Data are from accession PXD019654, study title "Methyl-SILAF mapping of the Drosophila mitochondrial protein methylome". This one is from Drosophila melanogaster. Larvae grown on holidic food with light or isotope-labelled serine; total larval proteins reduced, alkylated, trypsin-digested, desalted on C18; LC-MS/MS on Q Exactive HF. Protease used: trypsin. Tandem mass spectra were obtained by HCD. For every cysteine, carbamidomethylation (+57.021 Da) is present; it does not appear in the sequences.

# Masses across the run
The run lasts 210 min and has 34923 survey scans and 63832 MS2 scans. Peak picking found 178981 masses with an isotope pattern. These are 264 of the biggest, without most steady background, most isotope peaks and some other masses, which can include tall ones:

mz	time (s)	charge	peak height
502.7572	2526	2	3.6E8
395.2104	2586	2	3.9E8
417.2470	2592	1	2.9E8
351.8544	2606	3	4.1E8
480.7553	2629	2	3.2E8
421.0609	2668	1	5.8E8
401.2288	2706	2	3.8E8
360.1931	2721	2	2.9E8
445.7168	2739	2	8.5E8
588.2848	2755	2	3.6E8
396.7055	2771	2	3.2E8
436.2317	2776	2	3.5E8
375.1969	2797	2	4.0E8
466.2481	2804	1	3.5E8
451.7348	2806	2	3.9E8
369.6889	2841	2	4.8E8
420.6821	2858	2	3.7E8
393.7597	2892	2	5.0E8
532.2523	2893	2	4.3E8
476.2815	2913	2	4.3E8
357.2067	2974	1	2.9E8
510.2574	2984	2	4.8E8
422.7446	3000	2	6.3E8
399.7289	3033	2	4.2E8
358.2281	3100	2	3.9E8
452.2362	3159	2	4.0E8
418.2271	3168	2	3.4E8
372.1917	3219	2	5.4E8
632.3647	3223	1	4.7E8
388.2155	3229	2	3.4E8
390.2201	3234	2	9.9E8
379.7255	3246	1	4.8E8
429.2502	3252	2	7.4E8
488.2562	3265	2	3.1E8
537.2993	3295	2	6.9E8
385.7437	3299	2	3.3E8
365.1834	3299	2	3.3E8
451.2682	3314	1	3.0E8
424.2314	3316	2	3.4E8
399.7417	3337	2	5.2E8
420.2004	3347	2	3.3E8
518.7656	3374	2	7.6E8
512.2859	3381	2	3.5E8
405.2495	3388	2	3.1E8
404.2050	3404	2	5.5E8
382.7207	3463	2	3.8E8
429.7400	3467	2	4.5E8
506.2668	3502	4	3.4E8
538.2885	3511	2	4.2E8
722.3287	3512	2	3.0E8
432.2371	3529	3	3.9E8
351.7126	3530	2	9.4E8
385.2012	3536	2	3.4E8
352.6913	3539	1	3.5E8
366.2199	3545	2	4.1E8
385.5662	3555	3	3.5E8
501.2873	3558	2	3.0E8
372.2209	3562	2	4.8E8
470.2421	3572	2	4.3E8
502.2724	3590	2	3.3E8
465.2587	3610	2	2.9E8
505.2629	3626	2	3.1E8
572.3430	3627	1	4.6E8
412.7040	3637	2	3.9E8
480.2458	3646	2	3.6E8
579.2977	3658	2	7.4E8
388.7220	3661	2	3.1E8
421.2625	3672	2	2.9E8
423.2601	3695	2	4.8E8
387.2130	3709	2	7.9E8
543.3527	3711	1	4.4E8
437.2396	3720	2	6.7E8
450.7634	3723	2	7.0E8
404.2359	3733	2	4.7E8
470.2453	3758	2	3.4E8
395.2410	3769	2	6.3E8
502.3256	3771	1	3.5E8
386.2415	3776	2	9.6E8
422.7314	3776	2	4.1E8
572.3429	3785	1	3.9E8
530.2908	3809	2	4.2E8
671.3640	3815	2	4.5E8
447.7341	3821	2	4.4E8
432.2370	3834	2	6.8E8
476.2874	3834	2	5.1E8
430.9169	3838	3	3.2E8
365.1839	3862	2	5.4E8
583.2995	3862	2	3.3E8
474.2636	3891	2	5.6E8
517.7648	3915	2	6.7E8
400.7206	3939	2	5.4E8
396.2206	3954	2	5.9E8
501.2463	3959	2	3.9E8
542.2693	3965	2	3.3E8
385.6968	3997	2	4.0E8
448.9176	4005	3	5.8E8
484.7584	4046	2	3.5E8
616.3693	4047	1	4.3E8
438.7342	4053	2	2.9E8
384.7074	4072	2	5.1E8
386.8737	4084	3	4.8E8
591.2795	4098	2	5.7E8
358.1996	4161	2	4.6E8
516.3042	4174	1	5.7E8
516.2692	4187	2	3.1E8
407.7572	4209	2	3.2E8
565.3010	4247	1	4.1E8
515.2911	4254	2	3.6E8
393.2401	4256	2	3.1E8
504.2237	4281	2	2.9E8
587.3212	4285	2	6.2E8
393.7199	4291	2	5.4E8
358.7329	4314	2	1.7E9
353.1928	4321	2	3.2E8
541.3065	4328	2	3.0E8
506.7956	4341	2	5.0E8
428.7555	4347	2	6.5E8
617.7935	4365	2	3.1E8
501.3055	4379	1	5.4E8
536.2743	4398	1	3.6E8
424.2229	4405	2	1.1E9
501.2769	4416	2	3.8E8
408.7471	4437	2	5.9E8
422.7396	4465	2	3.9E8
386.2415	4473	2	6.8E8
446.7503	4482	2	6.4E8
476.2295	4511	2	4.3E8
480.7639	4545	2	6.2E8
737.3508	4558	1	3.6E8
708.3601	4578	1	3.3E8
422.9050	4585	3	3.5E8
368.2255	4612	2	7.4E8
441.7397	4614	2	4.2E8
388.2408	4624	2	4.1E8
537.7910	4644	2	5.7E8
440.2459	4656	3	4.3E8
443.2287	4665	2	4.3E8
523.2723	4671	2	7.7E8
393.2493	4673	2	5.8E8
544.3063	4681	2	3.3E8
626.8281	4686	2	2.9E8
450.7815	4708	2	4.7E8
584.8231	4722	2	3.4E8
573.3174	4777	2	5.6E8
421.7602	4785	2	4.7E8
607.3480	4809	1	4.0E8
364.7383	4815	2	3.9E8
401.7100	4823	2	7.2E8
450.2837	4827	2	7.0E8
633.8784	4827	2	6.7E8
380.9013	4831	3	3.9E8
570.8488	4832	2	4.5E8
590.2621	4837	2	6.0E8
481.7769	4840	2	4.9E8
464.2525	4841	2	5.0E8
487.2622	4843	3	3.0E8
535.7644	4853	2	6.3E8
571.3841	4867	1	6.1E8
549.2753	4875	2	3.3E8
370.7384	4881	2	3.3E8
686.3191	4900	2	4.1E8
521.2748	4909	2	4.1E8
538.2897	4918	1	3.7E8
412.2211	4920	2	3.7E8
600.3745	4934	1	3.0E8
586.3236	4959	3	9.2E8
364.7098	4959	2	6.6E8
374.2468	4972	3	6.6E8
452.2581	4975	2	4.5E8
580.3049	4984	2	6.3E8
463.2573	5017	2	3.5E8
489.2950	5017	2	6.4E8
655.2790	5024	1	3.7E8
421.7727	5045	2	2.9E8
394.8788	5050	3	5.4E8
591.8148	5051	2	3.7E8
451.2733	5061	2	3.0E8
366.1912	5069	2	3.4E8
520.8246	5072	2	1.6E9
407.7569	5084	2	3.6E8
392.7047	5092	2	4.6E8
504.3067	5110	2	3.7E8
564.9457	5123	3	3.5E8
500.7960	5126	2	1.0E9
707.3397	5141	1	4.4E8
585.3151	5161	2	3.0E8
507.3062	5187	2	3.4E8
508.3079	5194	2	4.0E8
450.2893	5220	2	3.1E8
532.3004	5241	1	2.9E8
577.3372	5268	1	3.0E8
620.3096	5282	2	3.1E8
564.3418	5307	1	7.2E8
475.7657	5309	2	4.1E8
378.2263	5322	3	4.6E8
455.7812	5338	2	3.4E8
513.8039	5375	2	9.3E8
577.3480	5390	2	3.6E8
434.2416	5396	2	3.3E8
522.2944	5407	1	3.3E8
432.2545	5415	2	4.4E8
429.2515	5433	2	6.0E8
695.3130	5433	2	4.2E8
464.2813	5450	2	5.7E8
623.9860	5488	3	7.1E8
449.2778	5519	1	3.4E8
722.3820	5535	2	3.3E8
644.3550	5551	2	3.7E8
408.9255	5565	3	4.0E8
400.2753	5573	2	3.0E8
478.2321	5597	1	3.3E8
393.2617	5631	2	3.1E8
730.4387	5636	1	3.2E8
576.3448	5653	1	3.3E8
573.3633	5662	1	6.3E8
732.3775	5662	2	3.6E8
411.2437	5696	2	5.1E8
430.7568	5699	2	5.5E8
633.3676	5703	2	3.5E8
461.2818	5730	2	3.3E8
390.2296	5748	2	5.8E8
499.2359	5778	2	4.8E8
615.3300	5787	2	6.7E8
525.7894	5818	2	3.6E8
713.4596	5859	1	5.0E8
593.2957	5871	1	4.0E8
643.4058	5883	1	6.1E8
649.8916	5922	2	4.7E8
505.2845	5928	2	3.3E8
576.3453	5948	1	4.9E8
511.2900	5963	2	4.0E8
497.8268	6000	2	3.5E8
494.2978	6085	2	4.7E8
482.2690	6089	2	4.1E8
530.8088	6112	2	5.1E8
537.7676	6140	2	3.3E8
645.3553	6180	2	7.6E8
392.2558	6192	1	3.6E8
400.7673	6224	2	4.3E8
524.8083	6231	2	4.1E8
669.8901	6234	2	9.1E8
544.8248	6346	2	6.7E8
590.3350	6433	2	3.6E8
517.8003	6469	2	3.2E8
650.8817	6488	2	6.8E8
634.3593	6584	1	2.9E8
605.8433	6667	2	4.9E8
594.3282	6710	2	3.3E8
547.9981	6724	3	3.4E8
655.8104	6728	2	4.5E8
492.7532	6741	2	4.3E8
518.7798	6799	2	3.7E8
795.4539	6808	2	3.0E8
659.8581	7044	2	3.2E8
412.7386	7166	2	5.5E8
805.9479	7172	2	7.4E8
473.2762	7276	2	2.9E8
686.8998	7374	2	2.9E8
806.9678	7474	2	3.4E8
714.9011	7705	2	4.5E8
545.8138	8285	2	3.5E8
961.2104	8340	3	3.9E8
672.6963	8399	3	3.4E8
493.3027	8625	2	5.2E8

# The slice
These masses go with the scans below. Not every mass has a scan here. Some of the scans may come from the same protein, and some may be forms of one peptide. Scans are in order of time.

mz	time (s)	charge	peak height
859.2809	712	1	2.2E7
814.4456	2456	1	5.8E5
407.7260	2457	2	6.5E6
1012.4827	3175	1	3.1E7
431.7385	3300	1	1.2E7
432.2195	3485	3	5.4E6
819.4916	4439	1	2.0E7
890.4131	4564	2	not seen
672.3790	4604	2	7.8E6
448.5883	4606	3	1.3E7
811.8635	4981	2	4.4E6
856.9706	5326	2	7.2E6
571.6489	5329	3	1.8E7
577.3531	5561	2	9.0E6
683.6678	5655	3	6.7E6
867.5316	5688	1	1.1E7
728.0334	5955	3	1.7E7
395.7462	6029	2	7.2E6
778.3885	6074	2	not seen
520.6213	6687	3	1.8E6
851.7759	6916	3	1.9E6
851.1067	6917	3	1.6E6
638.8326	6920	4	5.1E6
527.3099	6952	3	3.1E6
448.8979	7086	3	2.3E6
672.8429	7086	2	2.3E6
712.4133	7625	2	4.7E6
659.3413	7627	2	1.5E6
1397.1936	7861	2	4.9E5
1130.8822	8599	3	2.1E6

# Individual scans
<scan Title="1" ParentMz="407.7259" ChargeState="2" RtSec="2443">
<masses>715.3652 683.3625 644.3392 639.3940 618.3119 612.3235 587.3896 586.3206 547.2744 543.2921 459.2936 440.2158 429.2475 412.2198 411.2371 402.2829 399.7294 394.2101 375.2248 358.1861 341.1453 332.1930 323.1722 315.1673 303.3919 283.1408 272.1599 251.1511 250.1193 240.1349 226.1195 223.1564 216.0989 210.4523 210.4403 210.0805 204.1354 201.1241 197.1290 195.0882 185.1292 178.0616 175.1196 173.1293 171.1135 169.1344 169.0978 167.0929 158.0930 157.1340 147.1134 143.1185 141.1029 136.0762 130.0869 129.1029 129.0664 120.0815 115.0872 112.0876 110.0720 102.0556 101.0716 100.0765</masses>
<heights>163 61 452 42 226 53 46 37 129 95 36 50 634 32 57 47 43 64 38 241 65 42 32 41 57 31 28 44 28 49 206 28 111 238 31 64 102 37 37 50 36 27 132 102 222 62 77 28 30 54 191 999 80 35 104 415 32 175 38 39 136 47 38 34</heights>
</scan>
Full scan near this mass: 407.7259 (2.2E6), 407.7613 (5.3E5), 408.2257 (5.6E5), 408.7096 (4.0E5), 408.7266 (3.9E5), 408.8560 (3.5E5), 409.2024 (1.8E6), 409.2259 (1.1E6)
Candidates: {"GITNPQGK": "99%"}
Interpreted peaks: y1 (147.1134); y2 (204.1354); y3 (332.1930); y4 (429.2475); y5 (543.2921); y6 (644.3392); b2 (171.1135); b3 (272.1599); y1-H2O (129.1029); y1-NH3 (130.0869); y3-NH3 (315.1673); y4-H2O (411.2371); y4-NH3 (412.2198); a2 (143.1185); internal-TN (216.0989); internal-PQ (226.1195); internal-PQG (283.1408); immonium Q (101.0716)

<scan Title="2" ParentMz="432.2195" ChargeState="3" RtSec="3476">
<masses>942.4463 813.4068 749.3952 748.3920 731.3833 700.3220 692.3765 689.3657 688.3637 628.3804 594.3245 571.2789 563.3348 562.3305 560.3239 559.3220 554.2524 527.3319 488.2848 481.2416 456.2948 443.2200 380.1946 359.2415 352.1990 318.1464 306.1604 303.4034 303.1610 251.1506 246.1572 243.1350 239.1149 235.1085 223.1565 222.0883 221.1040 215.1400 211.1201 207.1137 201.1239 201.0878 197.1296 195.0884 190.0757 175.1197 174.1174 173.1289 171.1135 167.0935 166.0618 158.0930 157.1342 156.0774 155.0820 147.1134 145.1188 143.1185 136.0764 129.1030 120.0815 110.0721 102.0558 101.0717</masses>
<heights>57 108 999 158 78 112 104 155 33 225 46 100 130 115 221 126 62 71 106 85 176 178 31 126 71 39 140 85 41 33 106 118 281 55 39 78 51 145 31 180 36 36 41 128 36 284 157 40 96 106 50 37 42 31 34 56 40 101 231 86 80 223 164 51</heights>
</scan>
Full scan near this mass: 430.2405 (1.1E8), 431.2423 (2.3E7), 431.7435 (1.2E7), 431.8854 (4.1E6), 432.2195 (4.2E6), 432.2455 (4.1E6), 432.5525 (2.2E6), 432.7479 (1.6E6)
Candidates: {"THIEIEQHMR via the M+1 peak": "99%"}
Interpreted peaks: y1 (175.1197); y2 (306.1604); y3 (443.2200); y4 (571.2789); y5 (700.3220); y6 (813.4068); y7 (942.4463); b2 (239.1149); b3 (352.1990); b4 (481.2416); b5 (594.3245); y1-NH3 (158.0930); y4-NH3 (554.2524); b2-H2O (221.1040); a2 (211.1201); internal-HIE (380.1946); immonium Q (101.0717); immonium E (102.0558); immonium H (110.0721)

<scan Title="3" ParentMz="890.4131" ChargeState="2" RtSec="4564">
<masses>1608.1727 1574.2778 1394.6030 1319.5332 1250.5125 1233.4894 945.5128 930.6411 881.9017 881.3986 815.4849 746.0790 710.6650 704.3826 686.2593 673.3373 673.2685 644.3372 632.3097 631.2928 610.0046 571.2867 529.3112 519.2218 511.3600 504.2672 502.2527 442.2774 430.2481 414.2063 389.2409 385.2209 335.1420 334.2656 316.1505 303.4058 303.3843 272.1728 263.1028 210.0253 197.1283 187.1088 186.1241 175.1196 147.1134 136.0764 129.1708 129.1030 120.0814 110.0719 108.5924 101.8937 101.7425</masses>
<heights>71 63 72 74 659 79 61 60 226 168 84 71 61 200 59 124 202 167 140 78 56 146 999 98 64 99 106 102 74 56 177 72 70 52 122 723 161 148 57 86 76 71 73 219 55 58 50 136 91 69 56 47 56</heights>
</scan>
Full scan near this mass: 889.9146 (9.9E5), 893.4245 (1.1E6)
Candidates: {"RVEGEQCFEDSPIGR via the M+1 peak": "90%"}
Interpreted peaks: y1 (175.1196); y4 (442.2774); y5 (529.3112); y6 (644.3372); y12 (1394.6030); b3 (385.2209); b5 (571.2867); b10 (1250.5125); b10-NH3 (1233.4894); b11-H2O (1319.5332); p-NH3^2 (881.3986); immonium F (120.0814); p-NH3^2+i (881.9017)

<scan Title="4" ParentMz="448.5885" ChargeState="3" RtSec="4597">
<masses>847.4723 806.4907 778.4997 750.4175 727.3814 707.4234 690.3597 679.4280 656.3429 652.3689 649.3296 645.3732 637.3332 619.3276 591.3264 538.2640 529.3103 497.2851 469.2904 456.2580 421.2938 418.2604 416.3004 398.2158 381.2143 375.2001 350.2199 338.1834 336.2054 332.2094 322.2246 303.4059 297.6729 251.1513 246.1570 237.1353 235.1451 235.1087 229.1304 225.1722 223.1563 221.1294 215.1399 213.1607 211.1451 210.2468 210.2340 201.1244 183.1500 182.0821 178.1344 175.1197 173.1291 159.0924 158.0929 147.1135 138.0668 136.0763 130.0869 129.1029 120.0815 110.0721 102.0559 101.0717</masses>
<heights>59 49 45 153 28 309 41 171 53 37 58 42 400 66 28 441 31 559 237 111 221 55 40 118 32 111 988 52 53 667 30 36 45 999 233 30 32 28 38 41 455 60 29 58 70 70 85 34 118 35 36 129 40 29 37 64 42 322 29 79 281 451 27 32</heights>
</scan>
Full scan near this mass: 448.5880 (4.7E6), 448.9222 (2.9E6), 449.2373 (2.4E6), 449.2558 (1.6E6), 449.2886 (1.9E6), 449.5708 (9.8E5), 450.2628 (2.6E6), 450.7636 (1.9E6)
Candidates: {"RPSGVPLVYEAR": "99%"}
Interpreted peaks: y1 (175.1197); y2 (246.1570); y3 (375.2001); y4 (538.2640); y5 (637.3332); y6 (750.4175); y7 (847.4723); b4 (398.2158); b5 (497.2851); b6^2 (297.6729); b7 (707.4234); b8 (806.4907); y1-NH3 (158.0929); y2-NH3 (229.1304); y5-H2O (619.3276); b2-NH3 (237.1353); a5 (469.2904); a7 (679.4280); a8 (778.4997); immonium E (102.0559); immonium Y (136.0763)

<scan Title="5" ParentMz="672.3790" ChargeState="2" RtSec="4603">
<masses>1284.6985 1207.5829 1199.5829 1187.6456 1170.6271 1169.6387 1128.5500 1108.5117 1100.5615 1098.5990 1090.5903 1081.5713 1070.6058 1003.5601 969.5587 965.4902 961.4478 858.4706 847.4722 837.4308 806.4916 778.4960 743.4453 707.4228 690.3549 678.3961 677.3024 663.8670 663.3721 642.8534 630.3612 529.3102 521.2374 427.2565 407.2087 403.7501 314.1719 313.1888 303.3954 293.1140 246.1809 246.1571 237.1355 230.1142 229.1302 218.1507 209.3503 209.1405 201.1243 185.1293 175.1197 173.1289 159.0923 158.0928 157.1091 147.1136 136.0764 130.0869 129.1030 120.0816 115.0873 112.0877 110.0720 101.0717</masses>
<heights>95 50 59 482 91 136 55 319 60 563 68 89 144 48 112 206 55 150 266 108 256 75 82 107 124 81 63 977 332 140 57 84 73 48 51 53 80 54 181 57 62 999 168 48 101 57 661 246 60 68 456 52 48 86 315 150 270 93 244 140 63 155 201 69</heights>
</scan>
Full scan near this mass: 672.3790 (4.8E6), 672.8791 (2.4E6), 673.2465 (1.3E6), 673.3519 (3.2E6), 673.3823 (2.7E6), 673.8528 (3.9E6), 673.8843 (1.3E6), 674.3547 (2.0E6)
Same neutral mass as scan 4, at another charge and at about the same time. The peaks in common include scan 4's b7, b8, y1, y2 and y7.
Candidates: {"RPSGVPLVYEAR": "99%"}
Interpreted peaks: y1 (175.1197); y2 (246.1571); y7 (847.4722); y9 (1003.5601); y10 (1090.5903); y11 (1187.6456); b7 (707.4228); b8 (806.4916); b8^2 (403.7501); b9 (969.5587); b10 (1098.5990); b11 (1169.6387); y1-H2O (157.1091); y1-NH3 (158.0928); y2-NH3 (229.1302); y4-NH3 (521.2374); y11-NH3 (1170.6271); b2-NH3 (237.1355); b10-NH3 (1081.5713); a8 (778.4960); a10 (1070.6058); p-H2O^2 (663.3721); p-NH3^2 (663.8670); internal-YE (293.1140); immonium R-NH3 (112.0877); immonium Y (136.0764)

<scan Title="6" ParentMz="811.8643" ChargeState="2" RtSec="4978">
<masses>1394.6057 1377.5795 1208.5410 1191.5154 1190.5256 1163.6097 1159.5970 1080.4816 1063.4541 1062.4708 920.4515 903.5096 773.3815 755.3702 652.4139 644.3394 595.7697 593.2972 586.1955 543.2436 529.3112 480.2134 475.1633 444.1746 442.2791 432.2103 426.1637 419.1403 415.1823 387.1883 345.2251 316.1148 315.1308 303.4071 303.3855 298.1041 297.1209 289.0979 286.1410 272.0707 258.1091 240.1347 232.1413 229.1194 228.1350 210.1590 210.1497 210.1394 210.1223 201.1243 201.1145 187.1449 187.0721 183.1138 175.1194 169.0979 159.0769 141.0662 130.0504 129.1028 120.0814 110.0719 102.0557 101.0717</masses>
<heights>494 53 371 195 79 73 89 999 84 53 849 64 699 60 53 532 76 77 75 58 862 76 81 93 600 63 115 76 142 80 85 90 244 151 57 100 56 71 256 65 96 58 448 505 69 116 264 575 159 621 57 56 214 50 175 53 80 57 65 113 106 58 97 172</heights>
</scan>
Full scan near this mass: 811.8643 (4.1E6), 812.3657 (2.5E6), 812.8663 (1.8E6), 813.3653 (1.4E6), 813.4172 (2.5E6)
Candidates: {"VEGEQCFEDSPIGR": "99%"}
Interpreted peaks: y1 (175.1194); y2 (232.1413); y3 (345.2251); y4 (442.2791); y5 (529.3112); y6 (644.3394); y7 (773.3815); y8 (920.4515); y9 (1080.4816); y10 (1208.5410); y12 (1394.6057); b2 (229.1194); b3 (286.1410); b4 (415.1823); b5 (543.2436); y7-H2O (755.3702); y9-H2O (1062.4708); y9-NH3 (1063.4541); y10-H2O (1190.5256); y10-NH3 (1191.5154); y10-H2O^2 (595.7697); y12-NH3 (1377.5795); a2 (201.1243); a4 (387.1883); internal-EG-CO (159.0769); internal-EG (187.0721); internal-EQ (258.1091); internal-QC (289.0979); internal-GEQ-H2O (297.1209); internal-EGE-H2O (298.1041); internal-GEQ (315.1308); internal-EGE (316.1148); internal-EGEQ (444.1746); internal-GEQC (475.1633); immonium Q (101.0717); immonium E (102.0557); immonium F (120.0814)

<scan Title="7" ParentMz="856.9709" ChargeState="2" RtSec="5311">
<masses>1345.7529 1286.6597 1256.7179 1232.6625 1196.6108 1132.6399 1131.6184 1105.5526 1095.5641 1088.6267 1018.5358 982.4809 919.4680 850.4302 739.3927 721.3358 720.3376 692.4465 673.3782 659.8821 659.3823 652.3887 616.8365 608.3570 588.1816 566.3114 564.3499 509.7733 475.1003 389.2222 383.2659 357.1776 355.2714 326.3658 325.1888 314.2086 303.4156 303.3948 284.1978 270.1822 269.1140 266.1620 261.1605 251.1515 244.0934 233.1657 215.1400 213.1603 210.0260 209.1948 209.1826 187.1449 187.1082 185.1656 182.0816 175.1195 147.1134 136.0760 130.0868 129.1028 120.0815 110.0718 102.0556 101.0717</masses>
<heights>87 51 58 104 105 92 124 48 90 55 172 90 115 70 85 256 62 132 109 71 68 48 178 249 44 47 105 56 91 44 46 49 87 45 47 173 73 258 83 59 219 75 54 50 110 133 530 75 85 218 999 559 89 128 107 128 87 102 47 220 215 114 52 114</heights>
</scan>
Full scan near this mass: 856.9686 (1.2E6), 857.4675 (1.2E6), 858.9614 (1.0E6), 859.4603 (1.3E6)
Candidates: {"TIVLHKPAENEIVSY": "99%"}
Interpreted peaks: y1 (182.0816); y2 (269.1140); b2 (215.1400); b3 (314.2086); b5 (564.3499); b6 (692.4465); b11 (1232.6625); b11^2 (616.8365); b12 (1345.7529); b12^2 (673.3782); a2 (187.1449); internal-NEI (357.1776); immonium E (102.0556); immonium H (110.0718); immonium Y (136.0760)

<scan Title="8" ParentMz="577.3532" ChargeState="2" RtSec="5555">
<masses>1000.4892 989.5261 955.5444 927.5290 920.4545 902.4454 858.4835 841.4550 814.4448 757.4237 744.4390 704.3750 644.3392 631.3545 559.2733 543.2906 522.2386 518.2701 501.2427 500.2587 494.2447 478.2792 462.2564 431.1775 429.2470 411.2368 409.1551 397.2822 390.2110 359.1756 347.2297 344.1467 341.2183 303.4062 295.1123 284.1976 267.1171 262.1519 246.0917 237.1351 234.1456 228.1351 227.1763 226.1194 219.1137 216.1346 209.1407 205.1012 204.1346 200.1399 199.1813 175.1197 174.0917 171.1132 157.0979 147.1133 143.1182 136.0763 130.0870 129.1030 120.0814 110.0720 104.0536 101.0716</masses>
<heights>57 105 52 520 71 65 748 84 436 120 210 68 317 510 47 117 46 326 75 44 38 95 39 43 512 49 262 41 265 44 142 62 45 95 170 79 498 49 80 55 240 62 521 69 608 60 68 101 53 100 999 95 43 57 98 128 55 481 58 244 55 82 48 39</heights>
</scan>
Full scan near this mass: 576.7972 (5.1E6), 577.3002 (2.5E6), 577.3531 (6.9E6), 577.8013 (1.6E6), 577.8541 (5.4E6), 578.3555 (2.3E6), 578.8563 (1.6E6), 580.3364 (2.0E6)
Compared with scan 1, this peptide measures about 339.25 Da heavier. Shared peaks include scan 1's y1, y2, y4, y5 and y6.
Candidates: {"LILGITNPQGK": "99%"}
Interpreted peaks: y1 (147.1133); y2 (204.1346); y4 (429.2470); y5 (543.2906); y6 (644.3392); y7 (757.4237); y8 (814.4448); y9 (927.5290); b2 (227.1763); b4 (397.2822); y1-H2O (129.1030); y1-NH3 (130.0870); y4-H2O (411.2368); a2 (199.1813); internal-ILG (284.1976); immonium Q (101.0716)

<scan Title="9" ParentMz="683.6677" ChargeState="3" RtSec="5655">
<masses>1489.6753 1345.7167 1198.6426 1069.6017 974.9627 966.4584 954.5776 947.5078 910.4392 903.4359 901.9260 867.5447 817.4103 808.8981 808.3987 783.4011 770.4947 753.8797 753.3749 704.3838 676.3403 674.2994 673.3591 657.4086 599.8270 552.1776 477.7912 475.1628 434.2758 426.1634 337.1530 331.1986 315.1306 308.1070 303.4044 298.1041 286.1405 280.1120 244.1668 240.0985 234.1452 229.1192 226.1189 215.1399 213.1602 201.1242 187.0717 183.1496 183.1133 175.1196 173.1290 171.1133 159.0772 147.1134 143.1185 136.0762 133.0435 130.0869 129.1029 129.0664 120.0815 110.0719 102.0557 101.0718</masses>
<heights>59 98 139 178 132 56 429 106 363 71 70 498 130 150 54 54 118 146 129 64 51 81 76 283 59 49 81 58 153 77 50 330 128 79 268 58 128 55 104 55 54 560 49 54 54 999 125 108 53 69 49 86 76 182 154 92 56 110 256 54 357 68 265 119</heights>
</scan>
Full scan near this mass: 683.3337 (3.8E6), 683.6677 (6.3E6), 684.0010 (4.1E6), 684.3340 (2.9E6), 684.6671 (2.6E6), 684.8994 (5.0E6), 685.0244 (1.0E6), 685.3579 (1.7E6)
Candidates: {"VEGEQCFEDSPIGRLPSK via the M+1 peak": "99%"}
Interpreted peaks: y1 (147.1134); y2 (234.1452); y3 (331.1986); y6 (657.4086); y7 (770.4947); y8 (867.5447); y8^2 (434.2758); y9 (954.5776); y9^2 (477.7912); y10 (1069.6017); y11 (1198.6426); y11^2 (599.8270); y12 (1345.7167); y12^2 (673.3591); y13^2 (753.3749); y14^2 (817.4103); y16^2 (910.4392); y17^2 (974.9627); b2 (229.1192); b3 (286.1405); y1-H2O (129.1029); y1-NH3 (130.0869); y14-H2O^2 (808.3987); y14-NH3^2 (808.8981); y16-NH3^2 (901.9260); a2 (201.1242); internal-IG-CO (143.1185); internal-EG-CO (159.0772); internal-IG (171.1133); internal-EG (187.0717); internal-CF-CO (280.1120); internal-CF (308.1070); internal-GEQ (315.1306); internal-GEQC (475.1628); internal-CFED (552.1776); immonium Q (101.0718); immonium E (102.0557); immonium F (120.0815); immonium C(cam) (133.0435); y13^2+i (753.8797)

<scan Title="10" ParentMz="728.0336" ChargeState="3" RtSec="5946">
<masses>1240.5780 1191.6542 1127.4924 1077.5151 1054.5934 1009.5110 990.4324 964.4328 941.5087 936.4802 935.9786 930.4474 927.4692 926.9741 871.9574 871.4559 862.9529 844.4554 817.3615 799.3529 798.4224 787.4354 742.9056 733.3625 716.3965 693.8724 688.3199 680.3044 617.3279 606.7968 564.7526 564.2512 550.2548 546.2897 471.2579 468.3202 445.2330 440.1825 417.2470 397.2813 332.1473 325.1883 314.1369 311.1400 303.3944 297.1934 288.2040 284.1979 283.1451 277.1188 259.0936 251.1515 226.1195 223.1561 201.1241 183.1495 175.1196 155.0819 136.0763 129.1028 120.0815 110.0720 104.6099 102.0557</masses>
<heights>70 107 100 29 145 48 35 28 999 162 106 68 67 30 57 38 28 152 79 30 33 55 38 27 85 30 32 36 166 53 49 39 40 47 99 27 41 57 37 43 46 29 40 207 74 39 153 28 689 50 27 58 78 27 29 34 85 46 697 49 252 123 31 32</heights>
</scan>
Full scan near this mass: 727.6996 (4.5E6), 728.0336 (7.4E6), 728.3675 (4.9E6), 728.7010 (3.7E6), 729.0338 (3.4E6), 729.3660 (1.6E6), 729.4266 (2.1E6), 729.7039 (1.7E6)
Candidates: {"YFEEQVGHHLPGAVAEELR via the M+1 peak": "99%"}
Interpreted peaks: y1 (175.1196); y2 (288.2040); y3 (417.2470); y4 (546.2897); y5 (617.3279); y6 (716.3965); y7 (787.4354); y8 (844.4554); y9 (941.5087); y9^2 (471.2579); y10 (1054.5934); y11 (1191.6542); y14^2 (742.9056); y16^2 (871.4559); y17^2 (935.9786); y18^2 (1009.5110); b2 (311.1400); b3 (440.1825); b8 (990.4324); b9 (1127.4924); b9^2 (564.2512); b10 (1240.5780); y15-NH3^2 (798.4224); y17-H2O^2 (926.9741); y17-NH3^2 (927.4692); a2 (283.1451); internal-PG (155.0819); internal-HL-CO (223.1561); internal-PGA (226.1195); internal-HL (251.1515); internal-EE (259.0936); internal-FE (277.1188); internal-PGAV (325.1883); internal-GHH (332.1473); internal-GHHL (445.2330); immonium E (102.0557); immonium H (110.0720); immonium F (120.0815); immonium Y (136.0763); b9^2+i (564.7526); y16^2+i (871.9574); y17^2+i (936.4802)

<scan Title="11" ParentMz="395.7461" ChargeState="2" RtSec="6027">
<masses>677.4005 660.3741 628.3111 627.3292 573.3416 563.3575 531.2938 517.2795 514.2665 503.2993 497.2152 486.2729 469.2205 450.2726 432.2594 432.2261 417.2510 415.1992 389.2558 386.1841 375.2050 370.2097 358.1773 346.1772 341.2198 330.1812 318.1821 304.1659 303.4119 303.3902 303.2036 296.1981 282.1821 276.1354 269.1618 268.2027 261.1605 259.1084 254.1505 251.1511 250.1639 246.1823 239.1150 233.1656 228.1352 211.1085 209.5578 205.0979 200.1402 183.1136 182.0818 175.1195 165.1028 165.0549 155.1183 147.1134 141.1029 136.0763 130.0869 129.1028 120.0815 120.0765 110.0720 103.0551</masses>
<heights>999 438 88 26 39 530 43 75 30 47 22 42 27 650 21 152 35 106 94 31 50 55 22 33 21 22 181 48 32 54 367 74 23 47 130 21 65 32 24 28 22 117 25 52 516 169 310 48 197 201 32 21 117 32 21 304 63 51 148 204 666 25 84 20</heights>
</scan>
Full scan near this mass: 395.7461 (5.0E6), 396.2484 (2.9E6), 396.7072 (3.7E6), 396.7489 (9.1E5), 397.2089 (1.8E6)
Candidates: {"INIFGVK": "99%"}
Interpreted peaks: y1 (147.1134); y2 (246.1823); y3 (303.2036); y4 (450.2726); y5 (563.3575); y5^2 (282.1821); y6 (677.4005); b2 (228.1352); b3 (341.2198); y1-H2O (129.1028); y1-NH3 (130.0869); y4-H2O (432.2594); y6-NH3 (660.3741); b2-NH3 (211.1085); a2 (200.1402); internal-FG (205.0979); internal-IF-CO (233.1656); internal-IF (261.1605); internal-FGV (304.1659); internal-IFG (318.1821); internal-NIF (375.2050); internal-IFGV (417.2510); internal-NIFG (432.2261); immonium F (120.0815)

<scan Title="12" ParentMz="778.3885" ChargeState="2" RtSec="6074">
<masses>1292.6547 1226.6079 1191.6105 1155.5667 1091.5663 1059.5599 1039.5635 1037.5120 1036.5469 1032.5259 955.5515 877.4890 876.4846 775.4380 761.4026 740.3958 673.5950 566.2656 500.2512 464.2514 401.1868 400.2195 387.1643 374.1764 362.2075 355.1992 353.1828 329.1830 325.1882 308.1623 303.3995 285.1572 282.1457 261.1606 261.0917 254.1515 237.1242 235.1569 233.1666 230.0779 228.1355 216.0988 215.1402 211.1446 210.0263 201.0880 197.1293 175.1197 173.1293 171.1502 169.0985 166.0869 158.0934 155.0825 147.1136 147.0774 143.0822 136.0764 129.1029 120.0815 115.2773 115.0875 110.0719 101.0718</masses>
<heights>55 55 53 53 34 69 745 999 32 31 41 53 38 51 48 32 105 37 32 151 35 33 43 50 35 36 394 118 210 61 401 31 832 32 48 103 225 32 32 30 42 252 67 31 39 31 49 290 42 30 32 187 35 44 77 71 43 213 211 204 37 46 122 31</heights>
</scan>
Candidates: {"TNLAMM(ox)TPTLPGYK via the M+2 peak": "25%", "TNLAM(ox)MTPTLPGYK via the M+2 peak": "25%", "something else": "50%"}
The doubt is over which residue is modified.
Interpreted peaks, assuming the first: y1 (147.1136); y4 (464.2514); y7 (775.4380); y8 (876.4846); b2 (216.0988); b3 (329.1830); b4 (400.2195); y1-H2O (129.1029); immonium Y (136.0764); y8+i (877.4890)

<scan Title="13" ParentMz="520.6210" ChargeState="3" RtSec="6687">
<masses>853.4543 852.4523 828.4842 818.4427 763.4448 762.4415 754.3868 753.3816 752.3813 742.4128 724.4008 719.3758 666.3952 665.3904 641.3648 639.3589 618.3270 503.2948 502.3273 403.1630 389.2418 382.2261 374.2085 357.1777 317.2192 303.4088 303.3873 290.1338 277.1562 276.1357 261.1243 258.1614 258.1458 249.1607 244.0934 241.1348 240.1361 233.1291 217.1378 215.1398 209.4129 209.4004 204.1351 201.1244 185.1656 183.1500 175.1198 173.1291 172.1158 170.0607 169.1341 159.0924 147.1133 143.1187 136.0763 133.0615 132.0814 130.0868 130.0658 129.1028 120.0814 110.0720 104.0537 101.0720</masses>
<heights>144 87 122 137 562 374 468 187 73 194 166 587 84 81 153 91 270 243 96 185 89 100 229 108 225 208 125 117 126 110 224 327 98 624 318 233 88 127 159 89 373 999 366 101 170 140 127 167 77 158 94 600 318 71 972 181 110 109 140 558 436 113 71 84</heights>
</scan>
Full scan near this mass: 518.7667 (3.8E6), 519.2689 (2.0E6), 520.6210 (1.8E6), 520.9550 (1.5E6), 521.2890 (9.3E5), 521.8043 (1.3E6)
Candidates: {"DQLKGVTVTDWLGK": "99%"}
Interpreted peaks: y1 (147.1133); y2 (204.1351); y3 (317.2192); y4 (503.2948); y5 (618.3270); y6 (719.3758); y7 (818.4427); b2 (244.0934); b3 (357.1777); b6 (641.3648); b7 (742.4128); y1-H2O (129.1028); y1-NH3 (130.0868); b7-H2O (724.4008); internal-GVT-H2O (240.1361); internal-GVT (258.1458); internal-TDW (403.1630); immonium Q (101.0720); immonium W (159.0924)

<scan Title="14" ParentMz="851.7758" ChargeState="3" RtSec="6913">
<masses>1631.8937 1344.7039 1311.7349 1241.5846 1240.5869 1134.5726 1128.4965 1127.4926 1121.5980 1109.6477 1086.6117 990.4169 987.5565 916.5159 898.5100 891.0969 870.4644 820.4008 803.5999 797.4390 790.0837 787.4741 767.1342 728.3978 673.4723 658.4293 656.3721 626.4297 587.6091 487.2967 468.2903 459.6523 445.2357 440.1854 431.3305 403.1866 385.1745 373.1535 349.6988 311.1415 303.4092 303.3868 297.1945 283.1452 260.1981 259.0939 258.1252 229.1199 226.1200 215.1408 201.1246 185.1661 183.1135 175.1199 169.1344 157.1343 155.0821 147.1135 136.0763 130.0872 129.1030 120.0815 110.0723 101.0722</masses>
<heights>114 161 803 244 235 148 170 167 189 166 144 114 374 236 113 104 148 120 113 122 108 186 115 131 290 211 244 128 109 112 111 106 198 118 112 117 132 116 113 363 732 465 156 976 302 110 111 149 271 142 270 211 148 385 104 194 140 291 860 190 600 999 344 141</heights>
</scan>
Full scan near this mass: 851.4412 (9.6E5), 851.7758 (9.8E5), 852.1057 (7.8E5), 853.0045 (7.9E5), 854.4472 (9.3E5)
Candidates: {"YFEEQVGHHLPGAVAEELRELK via the M+2 peak": "99%"}
Interpreted peaks: y1 (147.1135); y2 (260.1981); y5 (658.4293); y6 (787.4741); y7 (916.5159); y8 (987.5565); y9 (1086.6117); y12 (1311.7349); y12^2 (656.3721); b2 (311.1415); b3 (440.1854); b9 (1127.4926); b10 (1240.5869); y1-H2O (129.1030); y1-NH3 (130.0872); y7-H2O (898.5100); a2 (283.1452); internal-PG (155.0821); internal-PGA (226.1200); internal-EE (259.0939); internal-GHHL (445.2357); immonium Q (101.0722); immonium H (110.0723); immonium F (120.0815); immonium Y (136.0763); b9+i (1128.4965); b10+i (1241.5846)

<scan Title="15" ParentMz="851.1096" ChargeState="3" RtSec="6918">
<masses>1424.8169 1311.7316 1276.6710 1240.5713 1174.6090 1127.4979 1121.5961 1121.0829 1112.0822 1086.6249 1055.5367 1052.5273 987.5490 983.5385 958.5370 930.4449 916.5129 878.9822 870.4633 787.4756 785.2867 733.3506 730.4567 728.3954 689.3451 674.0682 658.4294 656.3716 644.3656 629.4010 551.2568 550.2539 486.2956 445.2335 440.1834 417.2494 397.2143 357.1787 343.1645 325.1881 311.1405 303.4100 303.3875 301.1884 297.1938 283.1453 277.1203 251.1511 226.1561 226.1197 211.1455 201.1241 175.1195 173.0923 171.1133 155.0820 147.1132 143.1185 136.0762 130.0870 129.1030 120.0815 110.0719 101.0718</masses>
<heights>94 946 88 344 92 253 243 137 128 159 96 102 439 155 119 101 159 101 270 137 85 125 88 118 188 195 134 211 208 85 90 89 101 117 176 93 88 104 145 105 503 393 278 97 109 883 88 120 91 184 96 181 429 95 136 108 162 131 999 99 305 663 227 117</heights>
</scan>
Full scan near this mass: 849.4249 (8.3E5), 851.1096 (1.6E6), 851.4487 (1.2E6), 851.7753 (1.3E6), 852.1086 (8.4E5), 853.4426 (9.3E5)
Candidates: {"YFEEQVGHHLPGAVAEELRELK": "90%"}
Interpreted peaks: y1 (147.1132); y5 (658.4294); y6 (787.4756); y7 (916.5129); y8 (987.5490); y9 (1086.6249); y12 (1311.7316); y12^2 (656.3716); y13 (1424.8169); y20^2 (1121.0829); b2 (311.1405); b3 (440.1834); b9 (1127.4979); b10 (1240.5713); b13^2 (733.3506); y1-H2O (129.1030); y1-NH3 (130.0870); y18-NH3^2 (983.5385); y20-H2O^2 (1112.0822); a2 (283.1453); internal-AV-CO (143.1185); internal-PG (155.0820); internal-AV (171.1133); internal-LP (211.1455); internal-PGA (226.1197); internal-HL (251.1511); internal-FE (277.1203); internal-PGAV (325.1881); internal-EQV (357.1787); internal-GHHL (445.2335); immonium Q (101.0718); immonium H (110.0719); immonium F (120.0815); immonium Y (136.0762)

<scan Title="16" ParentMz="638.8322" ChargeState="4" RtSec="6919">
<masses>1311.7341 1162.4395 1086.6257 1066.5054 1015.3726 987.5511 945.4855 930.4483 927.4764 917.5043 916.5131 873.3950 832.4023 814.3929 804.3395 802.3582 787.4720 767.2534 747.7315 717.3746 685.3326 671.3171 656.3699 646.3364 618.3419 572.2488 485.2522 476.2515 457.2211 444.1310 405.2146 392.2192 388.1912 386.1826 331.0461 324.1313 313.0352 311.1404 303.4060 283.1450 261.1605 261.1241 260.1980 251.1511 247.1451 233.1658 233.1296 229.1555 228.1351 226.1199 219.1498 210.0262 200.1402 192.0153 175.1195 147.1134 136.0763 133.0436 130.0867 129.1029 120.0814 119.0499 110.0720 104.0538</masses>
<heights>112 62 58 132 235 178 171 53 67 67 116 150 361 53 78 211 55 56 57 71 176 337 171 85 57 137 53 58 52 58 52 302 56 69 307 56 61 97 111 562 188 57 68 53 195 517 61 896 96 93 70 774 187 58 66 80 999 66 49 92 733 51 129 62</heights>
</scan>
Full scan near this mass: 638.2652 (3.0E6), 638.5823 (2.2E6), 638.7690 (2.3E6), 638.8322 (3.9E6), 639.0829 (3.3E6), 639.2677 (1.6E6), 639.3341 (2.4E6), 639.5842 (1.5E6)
Candidates: {"YFEEQVGHHLPGAVAEELRELK via the M+1 peak": "90%"}
Interpreted peaks: y1 (147.1134); y2 (260.1980); y6 (787.4720); y7 (916.5131); y8 (987.5511); y9 (1086.6257); y12 (1311.7341); y12^2 (656.3699); y20^3 (747.7315); b2 (311.1404); y1-H2O (129.1029); y1-NH3 (130.0867); a2 (283.1450); internal-PGA (226.1199); internal-GAV (228.1351); immonium H (110.0720); immonium F (120.0814); immonium Y (136.0763)

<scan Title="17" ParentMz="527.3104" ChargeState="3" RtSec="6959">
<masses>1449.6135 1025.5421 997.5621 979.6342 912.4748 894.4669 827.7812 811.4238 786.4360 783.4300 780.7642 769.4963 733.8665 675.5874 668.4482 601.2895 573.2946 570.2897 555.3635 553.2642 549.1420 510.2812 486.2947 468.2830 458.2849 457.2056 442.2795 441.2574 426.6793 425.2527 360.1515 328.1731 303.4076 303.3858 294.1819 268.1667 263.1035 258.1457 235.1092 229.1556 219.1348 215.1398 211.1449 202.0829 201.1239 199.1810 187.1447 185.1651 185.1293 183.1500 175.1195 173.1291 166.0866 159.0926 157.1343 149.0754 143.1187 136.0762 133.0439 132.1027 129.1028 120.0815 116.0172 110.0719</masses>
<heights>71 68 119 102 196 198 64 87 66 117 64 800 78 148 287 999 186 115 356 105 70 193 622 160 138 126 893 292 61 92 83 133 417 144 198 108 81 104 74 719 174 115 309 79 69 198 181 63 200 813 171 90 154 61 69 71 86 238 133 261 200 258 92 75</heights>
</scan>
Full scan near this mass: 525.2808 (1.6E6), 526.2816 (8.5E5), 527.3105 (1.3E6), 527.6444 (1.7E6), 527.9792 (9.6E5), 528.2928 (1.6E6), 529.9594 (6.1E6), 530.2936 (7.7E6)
Candidates: {"RGNLCPITILPLGR": "99%"}
Interpreted peaks: y1 (175.1195); y4 (442.2795); y5 (555.3635); y6 (668.4482); y7 (769.4963); y9 (979.6342); b3 (328.1731); b4 (441.2574); b5 (601.2895); b7 (811.4238); b8 (912.4748); y4-NH3 (425.2527); b8-H2O (894.4669); a5 (573.2946); a7 (783.4300); internal-PLG (268.1667); immonium C(cam) (133.0439)

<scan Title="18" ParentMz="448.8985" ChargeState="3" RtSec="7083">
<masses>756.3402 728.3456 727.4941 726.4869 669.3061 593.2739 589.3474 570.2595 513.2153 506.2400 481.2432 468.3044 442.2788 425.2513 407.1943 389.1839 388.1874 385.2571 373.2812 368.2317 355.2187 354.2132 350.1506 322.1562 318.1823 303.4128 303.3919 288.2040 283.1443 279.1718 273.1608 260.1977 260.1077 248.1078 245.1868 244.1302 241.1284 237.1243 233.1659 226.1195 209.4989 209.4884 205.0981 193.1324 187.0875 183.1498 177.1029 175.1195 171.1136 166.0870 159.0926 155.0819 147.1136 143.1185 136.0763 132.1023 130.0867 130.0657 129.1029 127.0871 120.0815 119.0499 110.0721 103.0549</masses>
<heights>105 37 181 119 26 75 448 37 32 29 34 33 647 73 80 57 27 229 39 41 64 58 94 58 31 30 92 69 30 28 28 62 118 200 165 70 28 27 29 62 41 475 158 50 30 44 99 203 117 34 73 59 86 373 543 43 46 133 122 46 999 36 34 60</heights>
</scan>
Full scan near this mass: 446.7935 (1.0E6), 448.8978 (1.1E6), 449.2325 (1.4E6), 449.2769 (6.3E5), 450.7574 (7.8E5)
Candidates: {"DKYWYFGPLR": "99%"}
Interpreted peaks: y1 (175.1195); y2 (288.2040); y3 (385.2571); y3^2 (193.1324); y4 (442.2788); y5 (589.3474); b2 (244.1302); b3 (407.1943); b4 (593.2739); b5 (756.3402); y3-NH3 (368.2317); y4-NH3 (425.2513); b2-H2O (226.1195); b3-H2O (389.1839); a5 (728.3456); internal-GP-CO (127.0871); internal-GP (155.0819); internal-FG-CO (177.1029); internal-FG (205.0981); internal-YW-CO (322.1562); internal-YW (350.1506); internal-YWY (513.2153); immonium F (120.0815); immonium Y (136.0763); immonium W (159.0926)

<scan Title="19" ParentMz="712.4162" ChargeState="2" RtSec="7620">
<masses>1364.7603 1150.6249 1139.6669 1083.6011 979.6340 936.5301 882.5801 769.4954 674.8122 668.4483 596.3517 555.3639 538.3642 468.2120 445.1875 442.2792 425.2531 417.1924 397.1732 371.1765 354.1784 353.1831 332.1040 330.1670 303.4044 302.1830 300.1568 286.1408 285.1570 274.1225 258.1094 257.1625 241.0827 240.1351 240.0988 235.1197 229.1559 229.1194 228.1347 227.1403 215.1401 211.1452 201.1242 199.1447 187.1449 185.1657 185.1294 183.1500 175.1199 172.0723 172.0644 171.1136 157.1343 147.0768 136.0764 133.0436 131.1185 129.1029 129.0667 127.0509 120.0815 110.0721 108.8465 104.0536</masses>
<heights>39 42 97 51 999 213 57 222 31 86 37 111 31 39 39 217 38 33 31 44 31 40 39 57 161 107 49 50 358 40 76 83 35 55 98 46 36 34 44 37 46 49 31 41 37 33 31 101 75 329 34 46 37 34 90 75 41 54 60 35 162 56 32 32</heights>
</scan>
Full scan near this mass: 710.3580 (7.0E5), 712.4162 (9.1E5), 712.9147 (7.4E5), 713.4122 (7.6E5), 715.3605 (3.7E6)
Against scan 17, the neutral mass is about 156.09 Da lighter. Recurring here: scan 17's y1, y4, y5, y6, y7 and y9. Shifted by that mass: scan 17's b5 to 445.1875 (b4 here).
Candidates: {"GNLCPITILPLGR": "90%"}
Interpreted peaks: y1 (175.1199); y4 (442.2792); y5 (555.3639); y6 (668.4483); y7 (769.4954); y8 (882.5801); y9 (979.6340); y10 (1139.6669); b2 (172.0723); b3 (285.1570); b4 (445.1875); y4-NH3 (425.2531); a3 (257.1625); a4 (417.1924); internal-LG (171.1136); internal-PI-CO (183.1500); internal-IT-CO (187.1449); internal-PI (211.1452); internal-IT (215.1401); internal-NL (228.1347); internal-LC (274.1225); internal-LCP (371.1765); internal-PITIL (538.3642); immonium C(cam) (133.0436)

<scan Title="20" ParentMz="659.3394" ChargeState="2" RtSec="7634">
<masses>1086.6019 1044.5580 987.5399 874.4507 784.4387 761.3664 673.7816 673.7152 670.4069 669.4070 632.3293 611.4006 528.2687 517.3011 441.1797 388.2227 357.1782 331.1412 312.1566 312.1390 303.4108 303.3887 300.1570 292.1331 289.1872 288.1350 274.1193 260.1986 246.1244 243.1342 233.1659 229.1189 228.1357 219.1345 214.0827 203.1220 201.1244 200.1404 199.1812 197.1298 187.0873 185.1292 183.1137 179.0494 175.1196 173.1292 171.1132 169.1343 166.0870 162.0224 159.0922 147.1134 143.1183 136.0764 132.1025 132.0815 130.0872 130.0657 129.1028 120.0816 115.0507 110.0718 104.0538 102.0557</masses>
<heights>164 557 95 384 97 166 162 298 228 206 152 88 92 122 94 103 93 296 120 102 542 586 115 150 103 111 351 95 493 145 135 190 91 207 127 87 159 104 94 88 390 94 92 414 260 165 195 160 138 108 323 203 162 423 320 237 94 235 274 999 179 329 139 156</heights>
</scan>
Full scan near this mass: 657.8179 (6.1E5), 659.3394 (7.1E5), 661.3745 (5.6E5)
Candidates: {"SWGLLEDIDAAK": "99%"}
Interpreted peaks: y1 (147.1134); y3 (289.1872); y5 (517.3011); y6 (632.3293); y7 (761.3664); y8 (874.4507); y9 (987.5399); y10 (1044.5580); b2 (274.1193); b3 (331.1412); y1-H2O (129.1028); y1-NH3 (130.0872); y2-H2O (200.1404); y2-NH3 (201.1244); a2 (246.1244); internal-IDA (300.1570); immonium E (102.0557); immonium W (159.0922)

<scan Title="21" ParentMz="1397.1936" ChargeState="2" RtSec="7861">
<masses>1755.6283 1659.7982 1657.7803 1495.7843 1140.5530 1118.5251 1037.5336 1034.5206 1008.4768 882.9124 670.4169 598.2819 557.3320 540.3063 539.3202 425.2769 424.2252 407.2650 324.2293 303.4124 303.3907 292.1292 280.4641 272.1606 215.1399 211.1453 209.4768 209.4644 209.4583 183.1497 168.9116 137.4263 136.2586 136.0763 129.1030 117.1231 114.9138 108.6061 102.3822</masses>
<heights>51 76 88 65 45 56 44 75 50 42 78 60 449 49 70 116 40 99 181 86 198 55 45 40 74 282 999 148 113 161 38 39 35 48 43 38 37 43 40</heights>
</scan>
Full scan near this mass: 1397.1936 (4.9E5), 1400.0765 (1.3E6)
Candidates: no confident match

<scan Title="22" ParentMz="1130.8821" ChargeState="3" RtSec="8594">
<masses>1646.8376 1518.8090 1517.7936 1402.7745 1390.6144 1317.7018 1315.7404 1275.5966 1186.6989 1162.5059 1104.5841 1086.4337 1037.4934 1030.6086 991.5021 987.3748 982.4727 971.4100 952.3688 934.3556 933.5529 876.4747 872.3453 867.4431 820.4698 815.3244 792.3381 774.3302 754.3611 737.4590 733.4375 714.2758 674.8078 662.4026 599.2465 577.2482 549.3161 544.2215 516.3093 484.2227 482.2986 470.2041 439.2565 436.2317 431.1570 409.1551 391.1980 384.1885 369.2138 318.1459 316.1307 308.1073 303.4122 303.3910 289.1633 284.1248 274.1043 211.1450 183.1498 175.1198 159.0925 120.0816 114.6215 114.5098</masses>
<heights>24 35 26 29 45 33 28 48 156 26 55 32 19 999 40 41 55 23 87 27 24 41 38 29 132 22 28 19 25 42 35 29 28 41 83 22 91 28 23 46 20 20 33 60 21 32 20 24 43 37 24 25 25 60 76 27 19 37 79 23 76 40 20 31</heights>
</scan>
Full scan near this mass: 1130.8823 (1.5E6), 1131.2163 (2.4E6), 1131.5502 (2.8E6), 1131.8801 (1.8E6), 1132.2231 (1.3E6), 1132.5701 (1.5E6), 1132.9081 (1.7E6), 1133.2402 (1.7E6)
Candidates: {"FCTPASQCPIIDPAWEDSEGVPISAILFGGR": "99%"}
Interpreted peaks: y1 (175.1198); y3 (289.1633); y4 (436.2317); y5 (549.3161); y6 (662.4026); y7 (733.4375); y8 (820.4698); y9 (933.5529); y10 (1030.6086); y12 (1186.6989); y13 (1315.7404); y14 (1402.7745); y15 (1517.7936); y16 (1646.8376); b2 (308.1073); b3 (409.1551); b5 (577.2482); b7 (792.3381); b8 (952.3688); b10 (1162.5059); b11 (1275.5966); b12 (1390.6144); b7-H2O (774.3302); b8-H2O (934.3556); internal-PI-CO (183.1498); internal-PI (211.1450); internal-SEG (274.1043); internal-DPA (284.1248); internal-WE (316.1307); internal-PISA (369.2138); internal-PASQ (384.1885); internal-WED (431.1570); internal-PIID (439.2565); internal-DPAW (470.2041); internal-PISAI (482.2986); internal-PAWE (484.2227); internal-PASQC (544.2215); internal-PAWED (599.2465); immonium F (120.0816); immonium W (159.0925); y15+i (1518.8090)

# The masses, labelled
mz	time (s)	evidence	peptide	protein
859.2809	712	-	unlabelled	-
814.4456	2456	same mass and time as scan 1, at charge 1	GITNPQGK	Pepck2
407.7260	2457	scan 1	GITNPQGK	Pepck2
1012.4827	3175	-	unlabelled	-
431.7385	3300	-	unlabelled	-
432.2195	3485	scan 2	THIEIEQHMR via the M+1 peak	Mulk
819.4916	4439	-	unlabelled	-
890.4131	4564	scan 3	RVEGEQCFEDSPIGR via the M+1 peak	Pepck2
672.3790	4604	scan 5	RPSGVPLVYEAR	Pepck2
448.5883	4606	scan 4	RPSGVPLVYEAR	Pepck2
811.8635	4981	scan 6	VEGEQCFEDSPIGR	Pepck2
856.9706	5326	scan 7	TIVLHKPAENEIVSY	Pepck2
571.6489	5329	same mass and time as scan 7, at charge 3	TIVLHKPAENEIVSY	Pepck2
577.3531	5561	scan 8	LILGITNPQGK	Pepck2
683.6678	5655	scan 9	VEGEQCFEDSPIGRLPSK via the M+1 peak	Pepck2
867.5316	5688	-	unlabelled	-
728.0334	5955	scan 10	YFEEQVGHHLPGAVAEELR via the M+1 peak	Pepck2
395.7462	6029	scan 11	INIFGVK	Mulk
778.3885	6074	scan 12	TNLAMM(ox)TPTLPGYK via the M+2 peak (only a guess)	Pepck2, if the peptide is right
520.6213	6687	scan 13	DQLKGVTVTDWLGK	Pepck2
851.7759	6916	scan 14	YFEEQVGHHLPGAVAEELRELK via the M+2 peak	Pepck2
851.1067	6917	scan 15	YFEEQVGHHLPGAVAEELRELK	Pepck2
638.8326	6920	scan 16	YFEEQVGHHLPGAVAEELRELK via the M+1 peak	Pepck2
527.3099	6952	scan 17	RGNLCPITILPLGR	Mulk
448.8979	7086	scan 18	DKYWYFGPLR	Mulk
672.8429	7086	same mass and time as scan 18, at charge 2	DKYWYFGPLR	Mulk
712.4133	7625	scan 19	GNLCPITILPLGR	Mulk
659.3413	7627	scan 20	SWGLLEDIDAAK	Mulk
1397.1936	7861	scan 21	unlabelled	-
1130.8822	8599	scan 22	FCTPASQCPIIDPAWEDSEGVPISAILFGGR	Pepck2

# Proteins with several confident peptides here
- Scans 1, 3, 4, 5, 6, 7, 8, 9, 10, 13, 14, 15, 16 and 22: 11 peptides of Phosphoenolpyruvate carboxykinase [GTP] (Pepck2, Q7JXB5). These scans cover residues 235-249, 284-294, 394-407, 424-466, 559-577 and 611-632 of its 638 residues. Scan 12 may belong here too.
- Scans 2, 11, 17, 18, 19 and 20: 6 peptides of Acylglycerol kinase, mitochondrial (Mulk, Q9VL10). These scans cover residues 30-39, 134-147, 156-162 and 213-234 of its 408 residues.